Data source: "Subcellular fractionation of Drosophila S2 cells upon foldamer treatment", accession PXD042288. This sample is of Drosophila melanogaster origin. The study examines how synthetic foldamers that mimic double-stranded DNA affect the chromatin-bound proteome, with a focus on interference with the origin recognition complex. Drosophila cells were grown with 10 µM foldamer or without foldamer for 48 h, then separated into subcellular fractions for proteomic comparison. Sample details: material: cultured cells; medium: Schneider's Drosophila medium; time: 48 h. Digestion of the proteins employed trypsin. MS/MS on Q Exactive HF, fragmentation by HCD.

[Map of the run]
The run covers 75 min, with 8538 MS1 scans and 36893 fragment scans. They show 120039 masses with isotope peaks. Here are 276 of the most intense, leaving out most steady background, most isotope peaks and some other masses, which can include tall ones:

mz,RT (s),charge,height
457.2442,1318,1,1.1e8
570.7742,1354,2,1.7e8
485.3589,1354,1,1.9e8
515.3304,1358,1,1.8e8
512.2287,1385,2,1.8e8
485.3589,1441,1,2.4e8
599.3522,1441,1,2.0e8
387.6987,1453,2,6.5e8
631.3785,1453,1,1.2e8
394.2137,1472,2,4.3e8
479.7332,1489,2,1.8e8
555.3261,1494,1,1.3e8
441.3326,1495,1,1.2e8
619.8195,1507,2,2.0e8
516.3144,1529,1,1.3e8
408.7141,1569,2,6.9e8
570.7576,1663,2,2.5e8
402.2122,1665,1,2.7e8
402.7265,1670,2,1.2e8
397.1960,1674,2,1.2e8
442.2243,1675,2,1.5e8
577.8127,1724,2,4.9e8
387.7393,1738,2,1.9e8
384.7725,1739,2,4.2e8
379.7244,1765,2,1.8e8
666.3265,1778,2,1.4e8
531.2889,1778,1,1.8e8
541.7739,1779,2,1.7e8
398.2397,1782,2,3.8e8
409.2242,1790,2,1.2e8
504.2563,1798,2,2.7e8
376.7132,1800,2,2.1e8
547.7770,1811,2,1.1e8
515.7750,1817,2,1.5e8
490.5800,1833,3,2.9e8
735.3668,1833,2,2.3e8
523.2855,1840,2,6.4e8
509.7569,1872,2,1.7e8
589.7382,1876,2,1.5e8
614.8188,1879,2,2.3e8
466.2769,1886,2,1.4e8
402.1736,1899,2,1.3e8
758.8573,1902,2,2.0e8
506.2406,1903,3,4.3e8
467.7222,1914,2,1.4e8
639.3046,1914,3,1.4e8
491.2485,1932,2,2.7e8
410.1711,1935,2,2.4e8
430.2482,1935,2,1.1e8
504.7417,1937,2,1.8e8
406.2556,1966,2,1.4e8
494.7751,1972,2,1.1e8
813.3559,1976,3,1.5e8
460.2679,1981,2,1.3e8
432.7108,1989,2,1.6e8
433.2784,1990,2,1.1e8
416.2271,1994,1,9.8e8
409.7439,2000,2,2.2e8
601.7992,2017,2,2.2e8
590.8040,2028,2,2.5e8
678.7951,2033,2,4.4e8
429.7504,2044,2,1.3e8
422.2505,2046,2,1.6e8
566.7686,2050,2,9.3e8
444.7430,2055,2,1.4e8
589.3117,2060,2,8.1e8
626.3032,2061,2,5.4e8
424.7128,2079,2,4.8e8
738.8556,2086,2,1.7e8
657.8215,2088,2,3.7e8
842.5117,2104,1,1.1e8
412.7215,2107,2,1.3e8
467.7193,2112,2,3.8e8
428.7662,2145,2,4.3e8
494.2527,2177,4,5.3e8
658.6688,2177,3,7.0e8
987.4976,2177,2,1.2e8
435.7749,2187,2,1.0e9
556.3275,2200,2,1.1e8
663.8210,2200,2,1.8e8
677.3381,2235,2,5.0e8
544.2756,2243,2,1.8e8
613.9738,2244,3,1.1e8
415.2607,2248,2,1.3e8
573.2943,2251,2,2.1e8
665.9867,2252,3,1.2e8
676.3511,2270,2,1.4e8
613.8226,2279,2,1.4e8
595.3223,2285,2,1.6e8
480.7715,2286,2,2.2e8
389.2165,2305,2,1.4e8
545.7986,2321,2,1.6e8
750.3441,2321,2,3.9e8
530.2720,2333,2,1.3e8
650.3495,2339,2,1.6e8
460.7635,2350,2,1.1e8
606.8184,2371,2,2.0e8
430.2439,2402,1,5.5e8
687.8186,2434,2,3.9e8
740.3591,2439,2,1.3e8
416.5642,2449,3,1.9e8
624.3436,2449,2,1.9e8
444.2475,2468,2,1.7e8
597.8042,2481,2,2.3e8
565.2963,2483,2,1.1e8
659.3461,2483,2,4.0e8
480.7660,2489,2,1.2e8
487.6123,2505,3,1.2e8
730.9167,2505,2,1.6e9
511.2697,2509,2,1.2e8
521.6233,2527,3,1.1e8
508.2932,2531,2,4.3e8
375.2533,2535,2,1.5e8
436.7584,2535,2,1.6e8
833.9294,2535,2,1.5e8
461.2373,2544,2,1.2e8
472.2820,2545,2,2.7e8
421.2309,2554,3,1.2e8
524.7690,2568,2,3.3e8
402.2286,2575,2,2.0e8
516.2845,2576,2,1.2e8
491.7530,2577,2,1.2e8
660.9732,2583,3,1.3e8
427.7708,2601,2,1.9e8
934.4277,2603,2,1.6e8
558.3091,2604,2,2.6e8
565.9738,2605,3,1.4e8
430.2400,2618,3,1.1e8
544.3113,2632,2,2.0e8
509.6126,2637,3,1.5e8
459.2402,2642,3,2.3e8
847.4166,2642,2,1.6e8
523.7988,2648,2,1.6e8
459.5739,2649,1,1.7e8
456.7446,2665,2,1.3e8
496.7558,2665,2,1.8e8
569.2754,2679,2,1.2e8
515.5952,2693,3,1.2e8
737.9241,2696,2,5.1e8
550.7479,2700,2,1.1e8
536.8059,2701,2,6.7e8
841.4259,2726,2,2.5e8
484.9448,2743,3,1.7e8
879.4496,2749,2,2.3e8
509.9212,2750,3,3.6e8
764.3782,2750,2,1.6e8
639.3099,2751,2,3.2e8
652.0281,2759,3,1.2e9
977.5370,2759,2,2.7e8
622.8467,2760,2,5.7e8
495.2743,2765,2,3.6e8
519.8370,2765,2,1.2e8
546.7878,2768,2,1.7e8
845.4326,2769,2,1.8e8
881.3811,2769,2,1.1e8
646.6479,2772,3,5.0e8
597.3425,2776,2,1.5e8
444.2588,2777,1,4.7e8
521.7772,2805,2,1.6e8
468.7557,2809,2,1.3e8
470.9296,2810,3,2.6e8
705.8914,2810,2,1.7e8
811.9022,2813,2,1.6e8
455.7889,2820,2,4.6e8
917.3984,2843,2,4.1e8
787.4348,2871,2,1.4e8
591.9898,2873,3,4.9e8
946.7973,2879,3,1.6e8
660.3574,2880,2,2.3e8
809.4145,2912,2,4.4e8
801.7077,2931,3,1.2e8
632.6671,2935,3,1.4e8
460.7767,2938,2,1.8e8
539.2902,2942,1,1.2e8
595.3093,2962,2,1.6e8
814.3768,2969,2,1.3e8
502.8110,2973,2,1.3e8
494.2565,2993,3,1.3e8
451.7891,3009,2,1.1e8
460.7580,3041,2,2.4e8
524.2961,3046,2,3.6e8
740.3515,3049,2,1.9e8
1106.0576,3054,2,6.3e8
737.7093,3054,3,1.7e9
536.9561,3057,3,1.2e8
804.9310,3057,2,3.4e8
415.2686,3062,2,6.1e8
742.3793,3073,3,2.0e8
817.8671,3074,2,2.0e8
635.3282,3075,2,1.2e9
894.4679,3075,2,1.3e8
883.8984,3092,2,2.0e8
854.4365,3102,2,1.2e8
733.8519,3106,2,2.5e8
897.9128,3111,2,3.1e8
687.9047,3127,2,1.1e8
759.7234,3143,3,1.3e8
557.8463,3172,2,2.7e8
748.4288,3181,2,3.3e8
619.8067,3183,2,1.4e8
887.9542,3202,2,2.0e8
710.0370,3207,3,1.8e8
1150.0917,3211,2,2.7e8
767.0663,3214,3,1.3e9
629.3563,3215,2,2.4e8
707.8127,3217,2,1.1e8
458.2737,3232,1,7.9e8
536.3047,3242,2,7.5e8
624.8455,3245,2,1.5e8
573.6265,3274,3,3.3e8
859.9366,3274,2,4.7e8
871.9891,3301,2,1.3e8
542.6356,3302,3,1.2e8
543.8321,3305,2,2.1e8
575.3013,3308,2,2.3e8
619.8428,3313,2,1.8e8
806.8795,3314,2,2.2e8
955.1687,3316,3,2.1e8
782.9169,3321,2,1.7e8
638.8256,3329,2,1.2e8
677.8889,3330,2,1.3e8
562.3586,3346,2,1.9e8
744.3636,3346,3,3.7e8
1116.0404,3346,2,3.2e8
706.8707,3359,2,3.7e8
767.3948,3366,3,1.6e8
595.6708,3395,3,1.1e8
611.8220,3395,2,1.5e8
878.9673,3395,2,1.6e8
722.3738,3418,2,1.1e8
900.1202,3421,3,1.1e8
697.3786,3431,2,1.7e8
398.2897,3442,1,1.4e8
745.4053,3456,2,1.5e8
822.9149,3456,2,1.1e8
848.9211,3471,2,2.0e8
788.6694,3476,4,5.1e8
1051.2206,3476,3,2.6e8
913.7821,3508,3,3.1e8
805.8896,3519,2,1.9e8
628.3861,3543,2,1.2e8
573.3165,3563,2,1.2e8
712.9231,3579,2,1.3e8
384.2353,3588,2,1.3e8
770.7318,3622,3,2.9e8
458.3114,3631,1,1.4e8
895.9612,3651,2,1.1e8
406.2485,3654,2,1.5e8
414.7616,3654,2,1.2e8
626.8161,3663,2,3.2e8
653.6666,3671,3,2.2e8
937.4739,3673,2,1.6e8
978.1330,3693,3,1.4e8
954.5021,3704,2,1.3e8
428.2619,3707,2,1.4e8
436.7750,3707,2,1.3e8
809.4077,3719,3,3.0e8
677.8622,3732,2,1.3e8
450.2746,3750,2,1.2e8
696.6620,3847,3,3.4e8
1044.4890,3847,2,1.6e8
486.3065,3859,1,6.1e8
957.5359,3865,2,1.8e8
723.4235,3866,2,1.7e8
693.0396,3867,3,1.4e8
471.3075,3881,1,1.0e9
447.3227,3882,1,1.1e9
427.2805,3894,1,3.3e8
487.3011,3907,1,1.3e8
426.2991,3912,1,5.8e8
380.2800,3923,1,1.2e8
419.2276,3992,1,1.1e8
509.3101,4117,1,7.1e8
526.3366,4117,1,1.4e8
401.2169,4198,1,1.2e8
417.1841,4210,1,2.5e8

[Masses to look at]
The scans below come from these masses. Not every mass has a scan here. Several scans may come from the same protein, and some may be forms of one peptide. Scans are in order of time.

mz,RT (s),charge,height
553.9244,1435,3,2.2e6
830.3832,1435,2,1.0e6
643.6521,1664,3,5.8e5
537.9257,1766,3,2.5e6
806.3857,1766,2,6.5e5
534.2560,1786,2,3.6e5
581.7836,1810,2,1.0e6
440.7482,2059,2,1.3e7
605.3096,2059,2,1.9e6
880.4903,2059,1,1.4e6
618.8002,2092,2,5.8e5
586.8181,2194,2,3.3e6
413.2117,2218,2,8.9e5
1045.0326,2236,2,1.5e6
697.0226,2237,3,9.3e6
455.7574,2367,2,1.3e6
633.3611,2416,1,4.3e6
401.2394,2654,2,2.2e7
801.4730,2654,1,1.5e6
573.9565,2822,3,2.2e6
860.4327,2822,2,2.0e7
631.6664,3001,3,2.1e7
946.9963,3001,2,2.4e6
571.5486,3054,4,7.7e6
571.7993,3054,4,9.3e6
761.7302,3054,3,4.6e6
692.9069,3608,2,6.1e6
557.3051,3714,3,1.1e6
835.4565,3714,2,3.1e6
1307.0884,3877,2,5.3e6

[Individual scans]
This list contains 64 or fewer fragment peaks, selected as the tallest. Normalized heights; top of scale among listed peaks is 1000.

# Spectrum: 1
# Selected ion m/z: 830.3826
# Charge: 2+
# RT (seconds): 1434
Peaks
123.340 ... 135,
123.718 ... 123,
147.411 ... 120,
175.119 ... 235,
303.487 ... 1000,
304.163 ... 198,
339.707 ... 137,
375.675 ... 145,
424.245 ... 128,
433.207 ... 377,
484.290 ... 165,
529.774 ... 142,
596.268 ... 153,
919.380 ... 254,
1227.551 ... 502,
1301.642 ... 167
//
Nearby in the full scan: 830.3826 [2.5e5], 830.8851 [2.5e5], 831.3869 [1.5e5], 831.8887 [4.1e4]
Top hit: LVRDQEGAENDEER
Confidence in the match: fairly high
Marked peaks: y1 at 175.119, y2 at 304.163, y3 at 433.207, b4 at 484.290, y8 at 919.380

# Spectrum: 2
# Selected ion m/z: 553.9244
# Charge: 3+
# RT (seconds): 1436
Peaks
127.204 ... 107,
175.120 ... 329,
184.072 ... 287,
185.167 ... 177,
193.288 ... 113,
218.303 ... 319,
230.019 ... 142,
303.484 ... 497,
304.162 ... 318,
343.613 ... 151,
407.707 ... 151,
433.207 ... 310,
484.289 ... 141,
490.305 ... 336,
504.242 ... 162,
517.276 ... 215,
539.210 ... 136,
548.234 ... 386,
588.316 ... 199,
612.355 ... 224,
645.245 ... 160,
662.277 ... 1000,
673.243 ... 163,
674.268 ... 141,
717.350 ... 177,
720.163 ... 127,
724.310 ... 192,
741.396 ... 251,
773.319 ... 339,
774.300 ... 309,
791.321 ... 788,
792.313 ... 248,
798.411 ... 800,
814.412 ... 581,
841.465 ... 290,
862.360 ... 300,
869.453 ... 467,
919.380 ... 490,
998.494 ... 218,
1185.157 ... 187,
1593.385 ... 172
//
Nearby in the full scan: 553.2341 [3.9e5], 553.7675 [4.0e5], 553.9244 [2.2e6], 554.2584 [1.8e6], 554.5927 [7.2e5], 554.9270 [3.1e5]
The same neutral mass as scan 1, at another charge and at about the same time. The peaks in common include that scan's b4, y1, y2, y3 and y8.
Top hit: LVRDQEGAENDEER
Confidence in the match: high
Marked peaks: y1 at 175.120, a2 at 185.167, y2 at 304.162, y3 at 433.207, b4 at 484.289, y4 at 548.234, b5 at 612.355, y5-NH3 at 645.245, y5 at 662.277, y12++ at 724.310, b6 at 741.396, y6-NH3 at 774.300, y6 at 791.321, b7 at 798.411, y7 at 862.360, b8 at 869.453, y8 at 919.380, b9 at 998.494

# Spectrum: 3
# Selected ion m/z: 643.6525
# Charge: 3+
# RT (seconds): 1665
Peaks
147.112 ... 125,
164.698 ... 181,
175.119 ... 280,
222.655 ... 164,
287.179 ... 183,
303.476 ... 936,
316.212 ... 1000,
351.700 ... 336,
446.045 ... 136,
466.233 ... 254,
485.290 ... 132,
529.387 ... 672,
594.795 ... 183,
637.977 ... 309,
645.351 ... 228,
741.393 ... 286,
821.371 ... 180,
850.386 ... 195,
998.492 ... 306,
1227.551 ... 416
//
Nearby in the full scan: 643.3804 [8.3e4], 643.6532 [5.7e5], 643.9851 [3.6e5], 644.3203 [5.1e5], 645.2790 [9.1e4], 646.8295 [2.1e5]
Compared with scan 2, this peptide measures about 269.18 Da heavier. Recurring here: scan 2's b6, b9 and y1.
Top hit: LVRDQEGAENDEERIR
Confidence in the match: fairly high
Marked peaks: y1 at 175.119, y3++ at 222.655, y4++ at 287.179, y5++ at 351.700, y7++ at 466.233, y10++ at 594.795, prec-NH3+++ at 637.977, b6 at 741.393, b14++ at 821.371, y14-NH3++ at 850.386, b9 at 998.492, b11 at 1227.551

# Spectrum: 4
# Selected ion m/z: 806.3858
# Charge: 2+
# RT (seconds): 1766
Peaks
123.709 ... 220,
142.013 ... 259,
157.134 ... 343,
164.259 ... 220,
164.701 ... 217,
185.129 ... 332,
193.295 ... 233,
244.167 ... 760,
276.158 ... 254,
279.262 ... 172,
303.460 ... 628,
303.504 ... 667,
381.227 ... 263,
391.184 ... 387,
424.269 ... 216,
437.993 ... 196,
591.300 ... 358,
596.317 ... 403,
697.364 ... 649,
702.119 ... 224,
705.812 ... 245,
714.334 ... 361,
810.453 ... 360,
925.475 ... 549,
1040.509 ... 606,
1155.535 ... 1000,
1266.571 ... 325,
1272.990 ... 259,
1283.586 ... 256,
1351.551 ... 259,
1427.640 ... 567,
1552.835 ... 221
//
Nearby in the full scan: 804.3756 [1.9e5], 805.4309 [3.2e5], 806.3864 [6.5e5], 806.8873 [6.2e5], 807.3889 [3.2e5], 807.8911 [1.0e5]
Top hit: ALGSQDDDLTSQHPK
Confidence in the match: high
Marked peaks: a2 at 157.134, b2 at 185.129, y2 at 244.167, y3 at 381.227, y5 at 596.317, y6 at 697.364, y13-NH3++ at 705.812, y13++ at 714.334, y7 at 810.453, y8 at 925.475, y9 at 1040.509, y10 at 1155.535, y11-NH3 at 1266.571, y11 at 1283.586, y13 at 1427.640

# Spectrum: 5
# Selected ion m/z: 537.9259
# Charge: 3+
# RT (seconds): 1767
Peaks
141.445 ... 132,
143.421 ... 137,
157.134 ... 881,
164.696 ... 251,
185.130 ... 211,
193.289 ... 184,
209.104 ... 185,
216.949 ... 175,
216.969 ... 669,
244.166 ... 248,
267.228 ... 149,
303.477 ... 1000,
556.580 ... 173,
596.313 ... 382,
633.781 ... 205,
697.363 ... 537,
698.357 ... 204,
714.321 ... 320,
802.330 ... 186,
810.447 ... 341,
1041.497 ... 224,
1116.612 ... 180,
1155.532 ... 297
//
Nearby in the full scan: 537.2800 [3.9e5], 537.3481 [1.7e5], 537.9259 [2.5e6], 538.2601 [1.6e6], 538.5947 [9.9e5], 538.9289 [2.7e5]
Same neutral mass as scan 4, at another charge and at about the same time. The peaks in common include scan 4's b2, y2, y5, y6, y7, y10 and y13++.
Top hit: ALGSQDDDLTSQHPK
Confidence in the match: fairly high
Marked peaks: a2 at 157.134, b2 at 185.130, y2 at 244.166, y5 at 596.313, y11-NH3++ at 633.781, y6 at 697.363, y13++ at 714.321, b8 at 802.330, y7 at 810.447, y10 at 1155.532

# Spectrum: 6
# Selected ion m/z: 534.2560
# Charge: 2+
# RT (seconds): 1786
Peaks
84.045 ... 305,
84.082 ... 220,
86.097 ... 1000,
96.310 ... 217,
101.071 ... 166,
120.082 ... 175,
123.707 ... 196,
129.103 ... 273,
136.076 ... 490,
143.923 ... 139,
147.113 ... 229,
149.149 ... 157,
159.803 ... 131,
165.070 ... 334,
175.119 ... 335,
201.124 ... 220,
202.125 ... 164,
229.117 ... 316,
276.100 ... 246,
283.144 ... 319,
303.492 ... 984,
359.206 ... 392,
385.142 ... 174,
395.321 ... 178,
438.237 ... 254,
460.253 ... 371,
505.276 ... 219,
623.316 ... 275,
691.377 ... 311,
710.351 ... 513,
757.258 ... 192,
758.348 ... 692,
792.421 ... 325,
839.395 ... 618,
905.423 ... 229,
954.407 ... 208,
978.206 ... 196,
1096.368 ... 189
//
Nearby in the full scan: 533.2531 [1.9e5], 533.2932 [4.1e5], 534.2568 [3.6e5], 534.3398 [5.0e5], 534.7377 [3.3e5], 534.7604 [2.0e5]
Top hit: LDESYTPSR
Confidence in the match: high
Marked peaks: Imm-E-H2O at 84.045, Imm-L/I at 86.097, Imm-Y at 136.076, y1 at 175.119, a2 at 201.124, b2 at 229.117, y3 at 359.206, y4 at 460.253, y5 at 623.316, y6 at 710.351, y7 at 839.395, y8 at 954.407

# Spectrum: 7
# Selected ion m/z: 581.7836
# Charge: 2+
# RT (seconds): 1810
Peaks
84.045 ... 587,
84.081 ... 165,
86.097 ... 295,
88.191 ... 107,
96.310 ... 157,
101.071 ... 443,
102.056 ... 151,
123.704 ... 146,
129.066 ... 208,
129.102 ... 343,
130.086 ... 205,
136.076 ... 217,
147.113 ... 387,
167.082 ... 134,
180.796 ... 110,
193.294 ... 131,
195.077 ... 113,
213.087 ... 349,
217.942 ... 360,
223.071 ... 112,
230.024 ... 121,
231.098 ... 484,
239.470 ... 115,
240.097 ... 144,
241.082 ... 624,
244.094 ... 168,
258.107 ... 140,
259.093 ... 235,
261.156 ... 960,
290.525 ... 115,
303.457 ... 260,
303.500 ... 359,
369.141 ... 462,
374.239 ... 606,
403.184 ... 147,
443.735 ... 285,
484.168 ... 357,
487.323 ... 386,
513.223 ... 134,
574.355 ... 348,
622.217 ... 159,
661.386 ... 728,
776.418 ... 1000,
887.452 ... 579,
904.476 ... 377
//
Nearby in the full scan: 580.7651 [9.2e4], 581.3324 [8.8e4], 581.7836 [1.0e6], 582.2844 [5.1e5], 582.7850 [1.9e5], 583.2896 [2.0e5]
Top hit: EEQDSSLLNK
Confidence in the match: high
Marked peaks: Imm-E-H2O at 84.045, Imm-K-NH3 at 84.081, Imm-L/I at 86.097, Imm-Q at 101.071, a1 at 102.056, y1-H2O at 129.102, y1-NH3 at 130.086, y1 at 147.113, a2 at 231.098, EQ-H2O internal at 240.097, b2-H2O at 241.082, QD internal at 244.094, EQ internal at 258.107, b2 at 259.093, y2 at 261.156, b3-H2O at 369.141, y3 at 374.239, DSSL internal at 403.184, y8-H2O++ at 443.735, b4-H2O at 484.168, y4 at 487.323, y5 at 574.355, y6 at 661.386, y7 at 776.418, y8-NH3 at 887.452, y8 at 904.476

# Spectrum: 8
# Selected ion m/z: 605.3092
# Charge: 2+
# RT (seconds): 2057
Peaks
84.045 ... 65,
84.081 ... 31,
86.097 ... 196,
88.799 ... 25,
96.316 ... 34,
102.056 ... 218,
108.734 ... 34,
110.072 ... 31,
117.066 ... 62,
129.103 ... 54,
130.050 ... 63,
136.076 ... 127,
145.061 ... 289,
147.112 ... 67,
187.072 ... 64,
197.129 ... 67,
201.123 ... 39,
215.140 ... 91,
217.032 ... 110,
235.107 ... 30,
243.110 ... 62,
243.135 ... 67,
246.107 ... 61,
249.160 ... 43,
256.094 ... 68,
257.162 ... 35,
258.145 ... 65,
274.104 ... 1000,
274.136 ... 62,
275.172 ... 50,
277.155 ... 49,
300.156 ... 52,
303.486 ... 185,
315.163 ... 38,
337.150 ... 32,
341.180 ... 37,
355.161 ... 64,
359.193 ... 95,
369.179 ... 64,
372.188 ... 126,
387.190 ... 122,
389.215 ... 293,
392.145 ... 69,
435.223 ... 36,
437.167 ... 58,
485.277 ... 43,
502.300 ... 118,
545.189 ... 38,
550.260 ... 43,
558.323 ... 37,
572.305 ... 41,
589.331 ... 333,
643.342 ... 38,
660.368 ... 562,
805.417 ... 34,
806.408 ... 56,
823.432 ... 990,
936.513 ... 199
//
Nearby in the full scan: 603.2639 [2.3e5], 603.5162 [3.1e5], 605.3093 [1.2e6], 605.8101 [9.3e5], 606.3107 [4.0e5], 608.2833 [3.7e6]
Top hit: SGEIYASINQK
Confidence in the match: high
Marked peaks: Imm-E-H2O at 84.045, Imm-K-NH3 at 84.081, Imm-L/I at 86.097, Imm-E at 102.056, a2 at 117.066, y1-H2O at 129.103, Imm-Y at 136.076, b2 at 145.061, y1 at 147.112, GE internal at 187.072, SI internal at 201.123, EI-CO internal at 215.140, YA internal at 235.107, NQ internal at 243.110, EI internal at 243.135, a3 at 246.107, IY-CO internal at 249.160, b3-H2O at 256.094, y2-H2O at 257.162, y2-NH3 at 258.145, b3 at 274.104, y2 at 275.172, IY internal at 277.155, GEI internal at 300.156, a4 at 359.193, b4-H2O at 369.179, y3-NH3 at 372.188, b4 at 387.190, y3 at 389.215, IYAS internal at 435.223, y4-NH3 at 485.277, y4 at 502.300, y5-NH3 at 572.305, y5 at 589.331, y6-NH3 at 643.342, y6 at 660.368, y7-H2O at 805.417, y7-NH3 at 806.408, y7 at 823.432, y8 at 936.513

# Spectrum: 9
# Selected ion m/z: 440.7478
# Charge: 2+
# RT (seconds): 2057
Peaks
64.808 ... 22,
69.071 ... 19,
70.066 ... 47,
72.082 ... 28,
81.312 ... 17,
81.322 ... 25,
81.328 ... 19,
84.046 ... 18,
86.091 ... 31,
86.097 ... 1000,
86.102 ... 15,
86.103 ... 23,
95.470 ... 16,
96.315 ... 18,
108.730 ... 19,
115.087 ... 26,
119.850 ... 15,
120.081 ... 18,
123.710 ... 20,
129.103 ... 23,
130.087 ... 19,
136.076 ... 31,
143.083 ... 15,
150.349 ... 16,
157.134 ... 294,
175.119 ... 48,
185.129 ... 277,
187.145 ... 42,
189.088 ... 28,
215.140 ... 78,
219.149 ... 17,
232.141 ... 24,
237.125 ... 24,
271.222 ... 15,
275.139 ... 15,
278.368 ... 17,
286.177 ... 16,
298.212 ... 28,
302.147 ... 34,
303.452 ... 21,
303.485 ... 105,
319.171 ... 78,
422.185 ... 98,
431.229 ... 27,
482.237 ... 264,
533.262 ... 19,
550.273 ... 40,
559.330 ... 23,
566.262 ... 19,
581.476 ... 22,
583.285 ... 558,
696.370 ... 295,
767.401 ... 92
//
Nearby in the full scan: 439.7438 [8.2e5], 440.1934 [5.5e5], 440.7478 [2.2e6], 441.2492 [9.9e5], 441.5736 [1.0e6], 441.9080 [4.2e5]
Top hit: LAITYSGR
Confidence in the match: high
Marked peaks: Imm-L/I at 86.097, Imm-Y at 136.076, a2 at 157.134, y1 at 175.119, b2 at 185.129, IT-CO internal at 187.145, IT internal at 215.140, y2 at 232.141, AIT internal at 286.177, b3 at 298.212, y3-NH3 at 302.147, y3 at 319.171, y4 at 482.237, y5-NH3 at 566.262, y5 at 583.285, y6 at 696.370, y7 at 767.401

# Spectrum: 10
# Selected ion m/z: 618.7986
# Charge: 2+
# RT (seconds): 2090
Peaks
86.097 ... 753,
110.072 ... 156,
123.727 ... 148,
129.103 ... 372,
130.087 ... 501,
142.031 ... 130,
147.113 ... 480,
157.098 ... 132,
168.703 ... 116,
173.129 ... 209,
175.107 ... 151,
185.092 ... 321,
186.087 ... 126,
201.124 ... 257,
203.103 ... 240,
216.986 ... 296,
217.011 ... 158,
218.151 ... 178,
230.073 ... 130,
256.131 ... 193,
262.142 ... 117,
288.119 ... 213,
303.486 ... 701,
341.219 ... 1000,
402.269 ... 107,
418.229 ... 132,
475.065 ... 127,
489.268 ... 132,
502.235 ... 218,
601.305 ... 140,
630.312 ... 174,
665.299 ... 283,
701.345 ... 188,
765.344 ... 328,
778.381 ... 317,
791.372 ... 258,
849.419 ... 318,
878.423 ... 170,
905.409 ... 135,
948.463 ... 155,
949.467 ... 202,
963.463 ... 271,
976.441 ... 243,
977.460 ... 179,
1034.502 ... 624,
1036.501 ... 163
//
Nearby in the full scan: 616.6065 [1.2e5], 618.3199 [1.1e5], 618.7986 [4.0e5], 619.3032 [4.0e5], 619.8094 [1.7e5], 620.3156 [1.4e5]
Top hit: TTANAIYC[+58.0055]PPK
Confidence in the match: fairly high
Marked peaks: Imm-L/I at 86.097, y1-H2O at 129.103, y1-NH3 at 130.087, y1 at 147.113, a2 at 175.107, b2-H2O at 185.092, AN internal at 186.087, b2 at 203.103, b3-H2O at 256.131, y3 at 341.219, y4 at 502.235, y5 at 665.299, y6 at 778.381, y7 at 849.419, y8 at 963.463, y9 at 1034.502

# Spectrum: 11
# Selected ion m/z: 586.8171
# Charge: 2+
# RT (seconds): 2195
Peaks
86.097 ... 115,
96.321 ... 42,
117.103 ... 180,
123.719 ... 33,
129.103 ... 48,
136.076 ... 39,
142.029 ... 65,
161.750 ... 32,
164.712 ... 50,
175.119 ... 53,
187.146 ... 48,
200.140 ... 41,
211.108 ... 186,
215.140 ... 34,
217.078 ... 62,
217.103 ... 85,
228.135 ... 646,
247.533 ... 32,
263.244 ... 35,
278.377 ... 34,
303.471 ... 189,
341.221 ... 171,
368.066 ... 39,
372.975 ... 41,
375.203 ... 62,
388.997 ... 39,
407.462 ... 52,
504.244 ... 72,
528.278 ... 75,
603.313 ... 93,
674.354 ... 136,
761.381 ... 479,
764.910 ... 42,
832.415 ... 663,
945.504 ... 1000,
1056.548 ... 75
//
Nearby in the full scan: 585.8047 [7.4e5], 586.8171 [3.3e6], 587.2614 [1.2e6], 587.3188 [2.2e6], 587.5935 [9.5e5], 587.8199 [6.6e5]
Top hit: VQLASAVEAER
Confidence in the match: high
Marked peaks: Imm-L/I at 86.097, y1 at 175.119, a2 at 200.140, b2-NH3 at 211.108, b2 at 228.135, b3 at 341.221, y3 at 375.203, y4 at 504.244, y10-H2O++ at 528.278, y5 at 603.313, y6 at 674.354, y7 at 761.381, y8 at 832.415, y9 at 945.504, y10-NH3 at 1056.548

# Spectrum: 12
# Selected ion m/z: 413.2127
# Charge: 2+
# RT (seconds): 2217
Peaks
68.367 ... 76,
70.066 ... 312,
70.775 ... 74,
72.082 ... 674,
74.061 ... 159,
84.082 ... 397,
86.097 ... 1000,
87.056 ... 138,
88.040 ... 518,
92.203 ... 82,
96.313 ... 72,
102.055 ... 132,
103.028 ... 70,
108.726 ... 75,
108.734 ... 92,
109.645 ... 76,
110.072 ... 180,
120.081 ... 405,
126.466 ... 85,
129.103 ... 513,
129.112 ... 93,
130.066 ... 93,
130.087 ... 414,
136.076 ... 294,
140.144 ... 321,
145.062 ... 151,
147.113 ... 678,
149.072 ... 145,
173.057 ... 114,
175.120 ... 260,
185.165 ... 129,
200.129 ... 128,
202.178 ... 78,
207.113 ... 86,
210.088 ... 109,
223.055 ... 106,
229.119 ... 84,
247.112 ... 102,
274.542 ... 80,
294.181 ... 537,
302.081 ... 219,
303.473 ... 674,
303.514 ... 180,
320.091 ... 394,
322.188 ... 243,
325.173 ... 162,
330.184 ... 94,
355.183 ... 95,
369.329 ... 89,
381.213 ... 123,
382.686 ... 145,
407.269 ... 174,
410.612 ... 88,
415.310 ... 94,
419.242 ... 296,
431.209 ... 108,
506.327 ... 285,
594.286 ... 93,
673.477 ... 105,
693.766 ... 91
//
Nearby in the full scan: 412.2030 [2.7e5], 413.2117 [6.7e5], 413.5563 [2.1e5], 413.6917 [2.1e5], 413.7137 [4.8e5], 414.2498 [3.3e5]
Top hit: DGM[+15.9949]VLFK
Confidence in the match: high
Marked peaks: Imm-V at 72.082, Imm-K-NH3 at 84.082, Imm-L/I at 86.097, a1 at 88.040, Imm-F at 120.081, y1-H2O at 129.103, y1-NH3 at 130.087, a2 at 145.062, y1 at 147.113, b2 at 173.057, M[+15.9949]V internal at 247.112, y2 at 294.181, b3-H2O at 302.081, b3 at 320.091, prec-CH4SO++ at 381.213, y3 at 407.269, y4 at 506.327

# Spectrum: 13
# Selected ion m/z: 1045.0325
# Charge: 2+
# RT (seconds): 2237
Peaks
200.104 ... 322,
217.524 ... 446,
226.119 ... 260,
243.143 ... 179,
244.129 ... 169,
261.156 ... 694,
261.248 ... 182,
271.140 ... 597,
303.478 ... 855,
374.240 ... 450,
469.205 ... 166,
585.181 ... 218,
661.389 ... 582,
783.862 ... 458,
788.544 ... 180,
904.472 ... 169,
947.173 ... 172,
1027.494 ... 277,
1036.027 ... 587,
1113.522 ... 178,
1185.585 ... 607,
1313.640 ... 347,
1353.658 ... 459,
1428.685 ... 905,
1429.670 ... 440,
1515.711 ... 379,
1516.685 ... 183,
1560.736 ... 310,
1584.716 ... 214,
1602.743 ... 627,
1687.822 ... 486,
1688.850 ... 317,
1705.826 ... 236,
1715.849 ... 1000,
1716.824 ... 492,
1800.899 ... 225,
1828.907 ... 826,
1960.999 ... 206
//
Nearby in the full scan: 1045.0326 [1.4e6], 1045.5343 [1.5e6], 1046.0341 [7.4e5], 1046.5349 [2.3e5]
Compared with scan 7, the neutral mass is about 926.50 Da heavier. Recurring here: that scan's y2, y3, y6 and y8. Moved by the same mass: scan 7's b2 to 1185.585 (b11 here).
Top hit: AQALSSVNREEQDSSLLNK
Confidence in the match: high
Marked peaks: b2 at 200.104, a3 at 243.143, y2-NH3 at 244.129, y2 at 261.156, b3 at 271.140, y3 at 374.240, y6 at 661.389, y8 at 904.472, prec-H2O++ at 1036.027, b11 at 1185.585, b12 at 1313.640, b13 at 1428.685, b14 at 1515.711, b15-H2O at 1584.716, b15 at 1602.743, y15-H2O at 1687.822, y15 at 1705.826, b16 at 1715.849, y16-H2O at 1800.899, b17 at 1828.907

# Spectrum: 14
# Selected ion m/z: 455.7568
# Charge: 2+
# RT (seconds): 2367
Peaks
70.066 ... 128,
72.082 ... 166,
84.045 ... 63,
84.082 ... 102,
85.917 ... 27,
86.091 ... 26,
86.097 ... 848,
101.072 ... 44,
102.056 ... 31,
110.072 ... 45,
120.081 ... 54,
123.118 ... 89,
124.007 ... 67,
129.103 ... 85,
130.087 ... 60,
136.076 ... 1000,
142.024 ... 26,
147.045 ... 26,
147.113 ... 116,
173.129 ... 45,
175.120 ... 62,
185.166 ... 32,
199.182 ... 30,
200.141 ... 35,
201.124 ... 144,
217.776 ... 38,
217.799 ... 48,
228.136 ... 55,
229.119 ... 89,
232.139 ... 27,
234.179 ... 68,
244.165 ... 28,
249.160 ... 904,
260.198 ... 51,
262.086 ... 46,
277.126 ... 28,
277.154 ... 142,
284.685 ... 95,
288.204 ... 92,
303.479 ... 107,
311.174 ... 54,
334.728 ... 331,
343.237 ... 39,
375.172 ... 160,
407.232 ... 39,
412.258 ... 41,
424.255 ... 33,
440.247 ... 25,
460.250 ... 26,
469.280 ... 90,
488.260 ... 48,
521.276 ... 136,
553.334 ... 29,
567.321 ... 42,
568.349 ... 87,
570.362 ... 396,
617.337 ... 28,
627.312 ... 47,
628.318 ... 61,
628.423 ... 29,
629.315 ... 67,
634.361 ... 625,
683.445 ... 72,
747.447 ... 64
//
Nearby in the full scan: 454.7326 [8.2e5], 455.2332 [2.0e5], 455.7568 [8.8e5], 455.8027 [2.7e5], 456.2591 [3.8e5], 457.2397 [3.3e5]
Top hit: YILNM[+15.9949]IK
Confidence in the match: high
Marked peaks: Imm-K-NH3 at 84.082, Imm-L/I at 86.097, y1-H2O at 129.103, y1-NH3 at 130.087, Imm-Y at 136.076, y1 at 147.113, LN-CO internal at 200.141, LN internal at 228.136, a2 at 249.160, y2 at 260.198, NM[+15.9949] internal at 262.086, b2 at 277.154, y3-CH4SO at 343.237, LNM[+15.9949] internal at 375.172, y3 at 407.232, y4 at 521.276, y5-CH4SO at 570.362, y5-NH3 at 617.337, y5 at 634.361, y6-CH4SO at 683.445, y6 at 747.447

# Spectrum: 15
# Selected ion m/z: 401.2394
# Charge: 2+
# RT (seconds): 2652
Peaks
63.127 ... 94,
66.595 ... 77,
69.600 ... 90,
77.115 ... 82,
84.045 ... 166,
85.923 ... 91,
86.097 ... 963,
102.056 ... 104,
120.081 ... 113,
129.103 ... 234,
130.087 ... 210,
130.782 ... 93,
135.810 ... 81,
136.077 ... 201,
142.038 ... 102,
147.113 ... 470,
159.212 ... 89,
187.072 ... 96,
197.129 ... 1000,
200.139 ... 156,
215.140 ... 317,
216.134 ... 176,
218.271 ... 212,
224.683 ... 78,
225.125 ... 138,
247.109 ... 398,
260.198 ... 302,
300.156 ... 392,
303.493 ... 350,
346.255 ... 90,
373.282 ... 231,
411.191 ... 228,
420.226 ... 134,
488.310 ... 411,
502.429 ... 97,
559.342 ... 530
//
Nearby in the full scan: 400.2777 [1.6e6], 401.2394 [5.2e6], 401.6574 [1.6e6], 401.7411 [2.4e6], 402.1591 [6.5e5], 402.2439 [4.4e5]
Top hit: ELADLIK
Confidence in the match: high
Marked peaks: Imm-E-H2O at 84.045, Imm-L/I at 86.097, a1 at 102.056, y1-H2O at 129.103, y1-NH3 at 130.087, y1 at 147.113, AD internal at 187.072, a2 at 215.140, b2-H2O at 225.125, y2 at 260.198, LAD internal at 300.156, y3 at 373.282, b4-H2O at 411.191, y4 at 488.310, y5 at 559.342

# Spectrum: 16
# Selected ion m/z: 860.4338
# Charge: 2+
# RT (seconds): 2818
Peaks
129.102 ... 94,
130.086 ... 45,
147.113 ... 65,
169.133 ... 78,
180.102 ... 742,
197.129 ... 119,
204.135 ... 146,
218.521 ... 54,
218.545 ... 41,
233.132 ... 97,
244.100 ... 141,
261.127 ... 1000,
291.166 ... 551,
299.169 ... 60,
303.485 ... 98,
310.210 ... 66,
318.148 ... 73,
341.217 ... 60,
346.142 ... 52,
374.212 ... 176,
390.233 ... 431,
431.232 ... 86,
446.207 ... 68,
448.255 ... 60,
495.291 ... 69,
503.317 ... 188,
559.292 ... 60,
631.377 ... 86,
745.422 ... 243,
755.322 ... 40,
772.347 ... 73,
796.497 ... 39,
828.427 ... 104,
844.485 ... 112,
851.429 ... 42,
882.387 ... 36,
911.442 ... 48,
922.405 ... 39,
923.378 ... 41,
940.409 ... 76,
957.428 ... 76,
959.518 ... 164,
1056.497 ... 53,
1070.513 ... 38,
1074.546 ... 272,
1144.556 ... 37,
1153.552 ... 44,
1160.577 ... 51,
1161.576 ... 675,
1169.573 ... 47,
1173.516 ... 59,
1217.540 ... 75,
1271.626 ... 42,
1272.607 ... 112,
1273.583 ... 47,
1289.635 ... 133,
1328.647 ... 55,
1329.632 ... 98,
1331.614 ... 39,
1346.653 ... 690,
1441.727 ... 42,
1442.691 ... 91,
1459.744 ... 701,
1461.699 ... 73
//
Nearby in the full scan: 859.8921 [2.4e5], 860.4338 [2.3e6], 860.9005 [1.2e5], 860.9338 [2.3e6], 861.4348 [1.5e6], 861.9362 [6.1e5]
Top hit: IM[+15.9949]LGQSDDVNQLVSGK
Confidence in the match: high
Marked peaks: y1-H2O at 129.102, y1-NH3 at 130.086, y1 at 147.113, b2-CH4SO at 197.129, y2 at 204.135, a2 at 233.132, b2 at 261.127, y3 at 291.166, LGQ internal at 299.169, b3-CH4SO at 310.210, M[+15.9949]LG internal at 318.148, QLV internal at 341.217, b3 at 374.212, y4 at 390.233, b4 at 431.232, M[+15.9949]LGQ internal at 446.207, b5-CH4SO at 495.291, y5 at 503.317, b5 at 559.292, y6 at 631.377, y7 at 745.422, y8 at 844.485, prec-H2O++ at 851.429, b9-CH4SO at 911.442, b9-H2O at 957.428, y9 at 959.518, y10 at 1074.546, y11-NH3 at 1144.556, b11-CH4SO at 1153.552, y11 at 1161.576, b11 at 1217.540, y12-H2O at 1271.626, y12-NH3 at 1272.607, y12 at 1289.635, y13-H2O at 1328.647, y13-NH3 at 1329.632, y13 at 1346.653, y14-H2O at 1441.727, y14 at 1459.744

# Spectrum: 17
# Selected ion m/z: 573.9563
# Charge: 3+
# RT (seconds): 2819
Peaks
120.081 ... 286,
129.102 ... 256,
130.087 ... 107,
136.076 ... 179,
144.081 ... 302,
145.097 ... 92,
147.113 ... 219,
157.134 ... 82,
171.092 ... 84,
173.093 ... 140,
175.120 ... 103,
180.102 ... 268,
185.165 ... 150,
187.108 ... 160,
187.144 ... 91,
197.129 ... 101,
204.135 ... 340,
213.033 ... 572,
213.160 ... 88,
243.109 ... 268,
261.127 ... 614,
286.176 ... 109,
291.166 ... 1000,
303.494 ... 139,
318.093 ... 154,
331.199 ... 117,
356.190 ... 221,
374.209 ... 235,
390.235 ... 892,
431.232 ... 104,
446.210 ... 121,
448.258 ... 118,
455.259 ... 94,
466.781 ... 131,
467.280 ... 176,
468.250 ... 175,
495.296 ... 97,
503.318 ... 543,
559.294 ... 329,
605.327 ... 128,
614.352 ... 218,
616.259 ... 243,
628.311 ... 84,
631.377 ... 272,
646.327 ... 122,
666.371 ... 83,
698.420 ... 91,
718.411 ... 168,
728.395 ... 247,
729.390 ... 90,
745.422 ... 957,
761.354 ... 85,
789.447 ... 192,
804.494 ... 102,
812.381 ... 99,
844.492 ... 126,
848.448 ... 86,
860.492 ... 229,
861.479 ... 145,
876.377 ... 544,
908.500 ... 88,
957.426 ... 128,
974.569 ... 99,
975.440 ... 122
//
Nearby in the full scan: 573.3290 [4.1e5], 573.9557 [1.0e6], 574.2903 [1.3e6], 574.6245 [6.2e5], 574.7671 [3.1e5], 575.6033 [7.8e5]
The same neutral mass as scan 16, at another charge and at about the same time. Shared peaks include scan 16's y1, y2, y3, y4, y5, y6, y7 and y8.
Top hit: IM[+15.9949]LGQSDDVNQLVSGK
Confidence in the match: high
Marked peaks: y1-H2O at 129.102, y1-NH3 at 130.087, y1 at 147.113, LV-CO internal at 185.165, y2-NH3 at 187.108, b2-CH4SO at 197.129, y2 at 204.135, LV internal at 213.160, NQ internal at 243.109, b2 at 261.127, y3 at 291.166, SDD internal at 318.093, NQL internal at 356.190, b3 at 374.209, y4 at 390.235, b4 at 431.232, M[+15.9949]LGQ internal at 446.210, VNQL internal at 455.259, b5-CH4SO at 495.296, y5 at 503.318, b5 at 559.294, y6-NH3 at 614.352, b6-H2O at 628.311, y6 at 631.377, b6 at 646.327, y7-NH3 at 728.395, y7 at 745.422, b7 at 761.354, b8-CH4SO at 812.381, y8 at 844.492, b8 at 876.377, b9-H2O at 957.426, b9 at 975.440

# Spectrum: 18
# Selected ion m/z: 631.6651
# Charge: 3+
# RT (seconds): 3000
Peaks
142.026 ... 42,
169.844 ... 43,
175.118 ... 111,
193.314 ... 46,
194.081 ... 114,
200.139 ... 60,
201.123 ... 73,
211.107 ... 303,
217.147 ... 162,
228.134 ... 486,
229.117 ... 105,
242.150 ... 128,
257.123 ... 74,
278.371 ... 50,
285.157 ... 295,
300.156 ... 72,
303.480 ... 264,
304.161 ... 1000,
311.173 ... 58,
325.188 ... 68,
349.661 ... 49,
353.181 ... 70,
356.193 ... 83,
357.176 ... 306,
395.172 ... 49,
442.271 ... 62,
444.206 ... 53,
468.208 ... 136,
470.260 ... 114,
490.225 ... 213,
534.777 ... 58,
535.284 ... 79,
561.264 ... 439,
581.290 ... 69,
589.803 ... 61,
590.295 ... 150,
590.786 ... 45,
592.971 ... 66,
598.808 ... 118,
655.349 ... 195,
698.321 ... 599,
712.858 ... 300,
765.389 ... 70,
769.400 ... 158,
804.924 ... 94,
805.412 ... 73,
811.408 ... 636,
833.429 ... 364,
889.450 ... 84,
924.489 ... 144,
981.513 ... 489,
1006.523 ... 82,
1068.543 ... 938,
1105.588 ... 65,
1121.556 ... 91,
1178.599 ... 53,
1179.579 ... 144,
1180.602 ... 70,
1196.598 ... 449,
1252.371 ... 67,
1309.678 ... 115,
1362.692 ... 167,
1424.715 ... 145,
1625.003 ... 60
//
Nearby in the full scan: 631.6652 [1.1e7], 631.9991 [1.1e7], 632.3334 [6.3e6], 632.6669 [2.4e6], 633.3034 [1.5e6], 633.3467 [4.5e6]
Top hit: VQGALDLQSGILHAADER
Confidence in the match: high
Marked peaks: y1 at 175.118, a2 at 200.139, LD-CO internal at 201.123, b2-NH3 at 211.107, b2 at 228.134, LD internal at 229.117, LQ internal at 242.150, QGA internal at 257.123, b3 at 285.157, ALD internal at 300.156, y2 at 304.161, y6++ at 349.661, b4 at 356.193, DLQ internal at 357.176, DLQS internal at 444.206, LDLQ internal at 470.260, y4 at 490.225, y10++ at 534.777, y5 at 561.264, y11-H2O++ at 589.803, y11-NH3++ at 590.295, y11++ at 598.808, y12++ at 655.349, y6 at 698.321, y13++ at 712.858, y14++ at 769.400, y15++ at 804.924, y7 at 811.408, y16++ at 833.429, y8 at 924.489, y9 at 981.513, y10 at 1068.543, y11-H2O at 1178.599, y11-NH3 at 1179.579, y11 at 1196.598, y12 at 1309.678, y13 at 1424.715

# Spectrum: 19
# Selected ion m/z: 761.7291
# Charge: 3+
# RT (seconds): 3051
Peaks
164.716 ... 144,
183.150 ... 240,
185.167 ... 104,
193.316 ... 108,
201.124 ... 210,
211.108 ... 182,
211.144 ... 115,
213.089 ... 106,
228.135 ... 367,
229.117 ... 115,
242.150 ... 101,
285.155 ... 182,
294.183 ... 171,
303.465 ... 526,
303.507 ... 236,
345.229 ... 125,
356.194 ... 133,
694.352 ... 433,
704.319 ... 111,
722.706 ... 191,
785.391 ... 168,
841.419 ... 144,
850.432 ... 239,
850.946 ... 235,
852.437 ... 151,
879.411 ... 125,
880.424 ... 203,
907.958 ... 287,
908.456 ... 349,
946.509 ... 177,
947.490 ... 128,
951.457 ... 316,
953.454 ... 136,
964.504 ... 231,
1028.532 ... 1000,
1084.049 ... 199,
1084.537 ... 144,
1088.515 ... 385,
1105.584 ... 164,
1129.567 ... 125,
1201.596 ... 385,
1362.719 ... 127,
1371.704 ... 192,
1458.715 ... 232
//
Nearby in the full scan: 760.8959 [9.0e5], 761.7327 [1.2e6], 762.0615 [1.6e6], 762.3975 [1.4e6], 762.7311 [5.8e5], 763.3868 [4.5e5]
Compared with scan 18, the neutral mass is about 390.19 Da heavier. Recurring here: scan 18's b2, b3 and b4. Shifted by that mass: that scan's y2 to 694.352 (y5 here), y4 to 880.424 (y7 here), y5 to 951.457 (y8 here), y6 to 1088.515 (y9 here), y7 to 1201.596 (y10 here).
Top hit: VQGALDLQSGILHAADERDFK
Confidence in the match: high
Marked peaks: LD-CO internal at 201.124, b2-NH3 at 211.108, b2 at 228.135, LD internal at 229.117, LQ internal at 242.150, b3 at 285.155, y2 at 294.183, b4 at 356.194, y5 at 694.352, y14-NH3++ at 785.391, y15++ at 850.432, b17-H2O++ at 850.946, y7 at 880.424, y16++ at 907.958, y16++ isotope at 908.456, y8 at 951.457, y17++ at 964.504, y19++ at 1028.532, y20-NH3++ at 1084.049, y9 at 1088.515, y10 at 1201.596, y12 at 1371.704

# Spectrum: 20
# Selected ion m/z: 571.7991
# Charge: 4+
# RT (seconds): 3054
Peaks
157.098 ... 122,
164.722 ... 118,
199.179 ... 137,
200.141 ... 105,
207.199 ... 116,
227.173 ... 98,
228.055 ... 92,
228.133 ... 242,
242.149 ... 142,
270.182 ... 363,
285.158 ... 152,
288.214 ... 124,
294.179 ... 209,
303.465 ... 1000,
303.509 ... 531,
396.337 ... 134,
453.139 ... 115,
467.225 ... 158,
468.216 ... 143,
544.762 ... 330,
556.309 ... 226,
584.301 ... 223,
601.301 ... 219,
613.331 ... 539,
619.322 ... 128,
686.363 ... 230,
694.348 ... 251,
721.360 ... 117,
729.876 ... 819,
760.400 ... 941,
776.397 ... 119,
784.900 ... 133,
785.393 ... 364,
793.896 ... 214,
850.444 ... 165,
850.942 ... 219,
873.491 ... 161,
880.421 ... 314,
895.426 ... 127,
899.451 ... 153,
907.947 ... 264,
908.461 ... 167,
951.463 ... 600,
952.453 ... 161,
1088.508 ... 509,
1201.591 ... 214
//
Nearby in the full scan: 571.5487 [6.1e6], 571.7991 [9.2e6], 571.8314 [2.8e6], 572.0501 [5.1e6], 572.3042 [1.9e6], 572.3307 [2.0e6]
Top hit: VQGALDLQSGILHAADERDFK via the M+1 peak
Confidence in the match: high
Marked peaks: IL-CO internal at 199.179, a2 at 200.141, IL internal at 227.173, b2 at 228.133, LQ internal at 242.149, b3 at 285.158, y2 at 294.179, y8-H2O++ at 467.225, y9++ at 544.762, a6 at 556.309, b6 at 584.301, y10++ at 601.301, y12++ at 686.363, y5 at 694.348, y13-NH3++ at 721.360, y13++ at 729.876, y14-H2O++ at 784.900, y14-NH3++ at 785.393, y14++ at 793.896, y15++ at 850.444, b17-H2O++ at 850.942, y7 at 880.421, y16-NH3++ at 899.451, y16++ at 907.947, y8 at 951.463, y9 at 1088.508, y10 at 1201.591

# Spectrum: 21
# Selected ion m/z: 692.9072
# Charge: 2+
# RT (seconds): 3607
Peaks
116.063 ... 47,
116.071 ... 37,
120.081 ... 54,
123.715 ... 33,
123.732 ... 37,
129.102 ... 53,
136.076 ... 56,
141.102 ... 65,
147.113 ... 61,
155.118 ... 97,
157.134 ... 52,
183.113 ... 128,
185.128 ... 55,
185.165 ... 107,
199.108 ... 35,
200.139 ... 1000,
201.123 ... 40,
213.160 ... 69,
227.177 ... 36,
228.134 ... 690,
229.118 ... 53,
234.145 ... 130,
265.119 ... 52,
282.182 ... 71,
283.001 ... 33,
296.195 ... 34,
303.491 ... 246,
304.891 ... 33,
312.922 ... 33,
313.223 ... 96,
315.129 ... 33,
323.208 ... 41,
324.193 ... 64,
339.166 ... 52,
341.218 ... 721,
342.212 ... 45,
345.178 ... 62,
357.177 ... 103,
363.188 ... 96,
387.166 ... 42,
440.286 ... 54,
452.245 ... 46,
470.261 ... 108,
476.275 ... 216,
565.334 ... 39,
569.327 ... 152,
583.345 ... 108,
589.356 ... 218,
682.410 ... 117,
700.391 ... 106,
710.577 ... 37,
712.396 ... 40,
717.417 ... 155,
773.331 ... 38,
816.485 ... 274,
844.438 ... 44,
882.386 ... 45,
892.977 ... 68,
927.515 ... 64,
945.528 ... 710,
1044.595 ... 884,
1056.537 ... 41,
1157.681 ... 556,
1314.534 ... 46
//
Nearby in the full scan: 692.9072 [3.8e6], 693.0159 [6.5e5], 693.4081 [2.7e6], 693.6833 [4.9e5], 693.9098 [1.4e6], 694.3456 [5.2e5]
Top hit: NLLVEVQLLESK
Confidence in the match: high
Marked peaks: y1-H2O at 129.102, y1 at 147.113, LV-CO internal at 185.165, a2 at 200.139, VE-CO internal at 201.123, LV internal at 213.160, LL internal at 227.177, b2 at 228.134, VE internal at 229.118, y2 at 234.145, a3 at 313.223, b3-H2O at 323.208, b3-NH3 at 324.193, EVQ-H2O internal at 339.166, b3 at 341.218, y3-H2O at 345.178, EVQ internal at 357.177, y3 at 363.188, b4 at 440.286, EVQL internal at 470.261, y4 at 476.275, b5 at 569.327, y5 at 589.356, y6-NH3 at 700.391, y6 at 717.417, y7 at 816.485, y8-H2O at 927.515, y8 at 945.528, y9 at 1044.595, y10 at 1157.681

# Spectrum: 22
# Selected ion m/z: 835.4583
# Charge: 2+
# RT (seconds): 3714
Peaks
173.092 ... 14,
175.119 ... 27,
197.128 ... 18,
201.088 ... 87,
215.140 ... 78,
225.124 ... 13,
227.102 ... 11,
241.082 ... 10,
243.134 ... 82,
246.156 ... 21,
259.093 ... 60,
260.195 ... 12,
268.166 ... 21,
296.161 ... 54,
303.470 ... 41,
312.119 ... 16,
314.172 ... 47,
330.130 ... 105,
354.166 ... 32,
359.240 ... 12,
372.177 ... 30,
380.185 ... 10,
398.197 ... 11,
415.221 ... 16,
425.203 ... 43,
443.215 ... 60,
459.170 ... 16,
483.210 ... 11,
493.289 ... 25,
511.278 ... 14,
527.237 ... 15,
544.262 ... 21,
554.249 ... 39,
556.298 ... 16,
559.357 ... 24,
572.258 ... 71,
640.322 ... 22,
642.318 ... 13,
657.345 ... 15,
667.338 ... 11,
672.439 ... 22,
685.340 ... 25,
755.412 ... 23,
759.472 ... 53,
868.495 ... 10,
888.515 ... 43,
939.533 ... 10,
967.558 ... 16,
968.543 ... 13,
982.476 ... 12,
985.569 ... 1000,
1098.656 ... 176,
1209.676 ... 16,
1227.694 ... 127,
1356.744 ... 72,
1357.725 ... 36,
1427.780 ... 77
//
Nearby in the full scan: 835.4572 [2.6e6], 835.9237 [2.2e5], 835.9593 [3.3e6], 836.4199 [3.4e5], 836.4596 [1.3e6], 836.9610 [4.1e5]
Top hit: ELAEELPESLSLLAR
Confidence in the match: high
Marked peaks: AE-CO internal at 173.092, y1 at 175.119, AE internal at 201.088, a2 at 215.140, b2-H2O at 225.124, PE internal at 227.102, EE-H2O internal at 241.082, b2 at 243.134, y2 at 246.156, EE internal at 259.093, b3-H2O at 296.161, AEE-H2O internal at 312.119, b3 at 314.172, AEE internal at 330.130, EEL-H2O internal at 354.166, y3 at 359.240, EEL internal at 372.177, a4 at 415.221, b4-H2O at 425.203, b4 at 443.215, y9++ at 493.289, a5 at 544.262, b5-H2O at 554.249, y5 at 559.357, b5 at 572.258, a6 at 657.345, y6 at 672.439, b6 at 685.340, y7 at 759.472, y8 at 888.515, y9-H2O at 967.558, y9-NH3 at 968.543, y9 at 985.569, y10 at 1098.656, y11-H2O at 1209.676, y11 at 1227.694, y12 at 1356.744, y13 at 1427.780

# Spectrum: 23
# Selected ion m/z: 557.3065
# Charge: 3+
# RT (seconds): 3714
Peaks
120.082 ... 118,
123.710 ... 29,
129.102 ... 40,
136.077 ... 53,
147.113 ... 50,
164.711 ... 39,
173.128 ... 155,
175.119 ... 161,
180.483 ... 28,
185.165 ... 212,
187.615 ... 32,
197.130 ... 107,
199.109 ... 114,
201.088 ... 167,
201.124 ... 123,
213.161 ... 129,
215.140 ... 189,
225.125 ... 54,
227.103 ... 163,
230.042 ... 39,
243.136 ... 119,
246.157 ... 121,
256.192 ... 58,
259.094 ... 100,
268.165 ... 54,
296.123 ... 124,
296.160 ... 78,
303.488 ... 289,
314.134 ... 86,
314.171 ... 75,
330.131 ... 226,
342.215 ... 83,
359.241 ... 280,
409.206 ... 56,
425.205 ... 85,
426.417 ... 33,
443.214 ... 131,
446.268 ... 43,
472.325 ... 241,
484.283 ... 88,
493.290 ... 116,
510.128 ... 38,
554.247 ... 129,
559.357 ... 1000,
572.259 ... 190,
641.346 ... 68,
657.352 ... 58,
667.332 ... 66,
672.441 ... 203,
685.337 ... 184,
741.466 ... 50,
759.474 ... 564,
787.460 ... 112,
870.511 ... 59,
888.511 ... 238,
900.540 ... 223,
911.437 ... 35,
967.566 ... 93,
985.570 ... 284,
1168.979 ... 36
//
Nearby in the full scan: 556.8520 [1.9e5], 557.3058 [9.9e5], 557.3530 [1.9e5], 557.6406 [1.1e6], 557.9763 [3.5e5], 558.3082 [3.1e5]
Same neutral mass as scan 22, at another charge and at about the same time. Recurring here: that scan's y2, y3, y5, y6, y7, y8, y9 and y9++.
Top hit: ELAEELPESLSLLAR
Confidence in the match: high
Marked peaks: SL-CO internal at 173.128, y1 at 175.119, PE-CO internal at 199.109, AE internal at 201.088, SL internal at 201.124, a2 at 215.140, b2-H2O at 225.125, PE internal at 227.103, b2 at 243.136, y2 at 246.157, EE internal at 259.094, PES-H2O internal at 296.123, b3-H2O at 296.160, PES internal at 314.134, b3 at 314.171, AEE internal at 330.131, y3-NH3 at 342.215, y3 at 359.241, b4-H2O at 425.205, b4 at 443.214, y4 at 472.325, y9-H2O++ at 484.283, y9++ at 493.290, b5-H2O at 554.247, y5 at 559.357, b5 at 572.259, b6-H2O at 667.332, y6 at 672.441, b6 at 685.337, y7-H2O at 741.466, y7 at 759.474, y8-H2O at 870.511, y8 at 888.511, b8 at 911.437, y9-H2O at 967.566, y9 at 985.570

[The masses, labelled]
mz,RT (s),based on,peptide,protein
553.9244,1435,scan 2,LVRDQEGAENDEER,Rpn6
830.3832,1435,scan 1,LVRDQEGAENDEER,Rpn6
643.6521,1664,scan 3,LVRDQEGAENDEERIR,Rpn6
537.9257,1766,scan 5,ALGSQDDDLTSQHPK,CSN3
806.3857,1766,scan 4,ALGSQDDDLTSQHPK,CSN3
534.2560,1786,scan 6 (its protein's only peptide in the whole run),LDESYTPSR,APC10 (rests on one peptide)
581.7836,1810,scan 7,EEQDSSLLNK,Rpn6
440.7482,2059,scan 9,LAITYSGR,Rpn6
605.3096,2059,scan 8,SGEIYASINQK,CSN3
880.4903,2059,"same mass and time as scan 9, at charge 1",LAITYSGR,Rpn6
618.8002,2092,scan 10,TTANAIYC[+58.0055]PPK,Rpn6
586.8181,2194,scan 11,VQLASAVEAER,CSN3
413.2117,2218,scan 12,DGM[+15.9949]VLFK,CSN3
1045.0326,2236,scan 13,AQALSSVNREEQDSSLLNK,Rpn6
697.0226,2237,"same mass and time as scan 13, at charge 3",AQALSSVNREEQDSSLLNK,Rpn6
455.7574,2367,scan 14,YILNM[+15.9949]IK,CSN3
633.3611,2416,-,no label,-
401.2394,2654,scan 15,ELADLIK,Rpn6 (or a close relative)
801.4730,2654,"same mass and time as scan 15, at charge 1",ELADLIK,Rpn6 (or a close relative)
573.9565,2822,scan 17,IM[+15.9949]LGQSDDVNQLVSGK,Rpn6
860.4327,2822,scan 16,IM[+15.9949]LGQSDDVNQLVSGK,Rpn6
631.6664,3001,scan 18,VQGALDLQSGILHAADER,Rpn6
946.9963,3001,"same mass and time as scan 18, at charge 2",VQGALDLQSGILHAADER,Rpn6
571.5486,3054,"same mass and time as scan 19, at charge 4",VQGALDLQSGILHAADERDFK,Rpn6
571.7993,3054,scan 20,VQGALDLQSGILHAADERDFK via the M+1 peak,Rpn6
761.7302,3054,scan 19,VQGALDLQSGILHAADERDFK,Rpn6
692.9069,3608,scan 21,NLLVEVQLLESK,Rpn6
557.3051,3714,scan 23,ELAEELPESLSLLAR,CSN3
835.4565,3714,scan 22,ELAEELPESLSLLAR,CSN3
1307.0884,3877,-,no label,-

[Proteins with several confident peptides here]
- Scans 1, 2, 3, 7, 9, 10, 13, 15, 16, 17, 18, 19, 20 and 21: 11 peptides of 26S proteasome non-ATPase regulatory subunit 11 (Rpn6, Q7KLV9). These scans cover residues 10-44, 65-71, 164-175, 195-226 and 259-282 of its 422 residues. 1 of the peptides could also come from a close relative.
- Scans 4, 5, 8, 11, 12, 14, 22 and 23: 6 peptides of COP9 signalosome complex subunit 3 (CSN3, Q8SYG2). These scans cover residues 23-37, 342-377 and 423-437 of its 445 residues.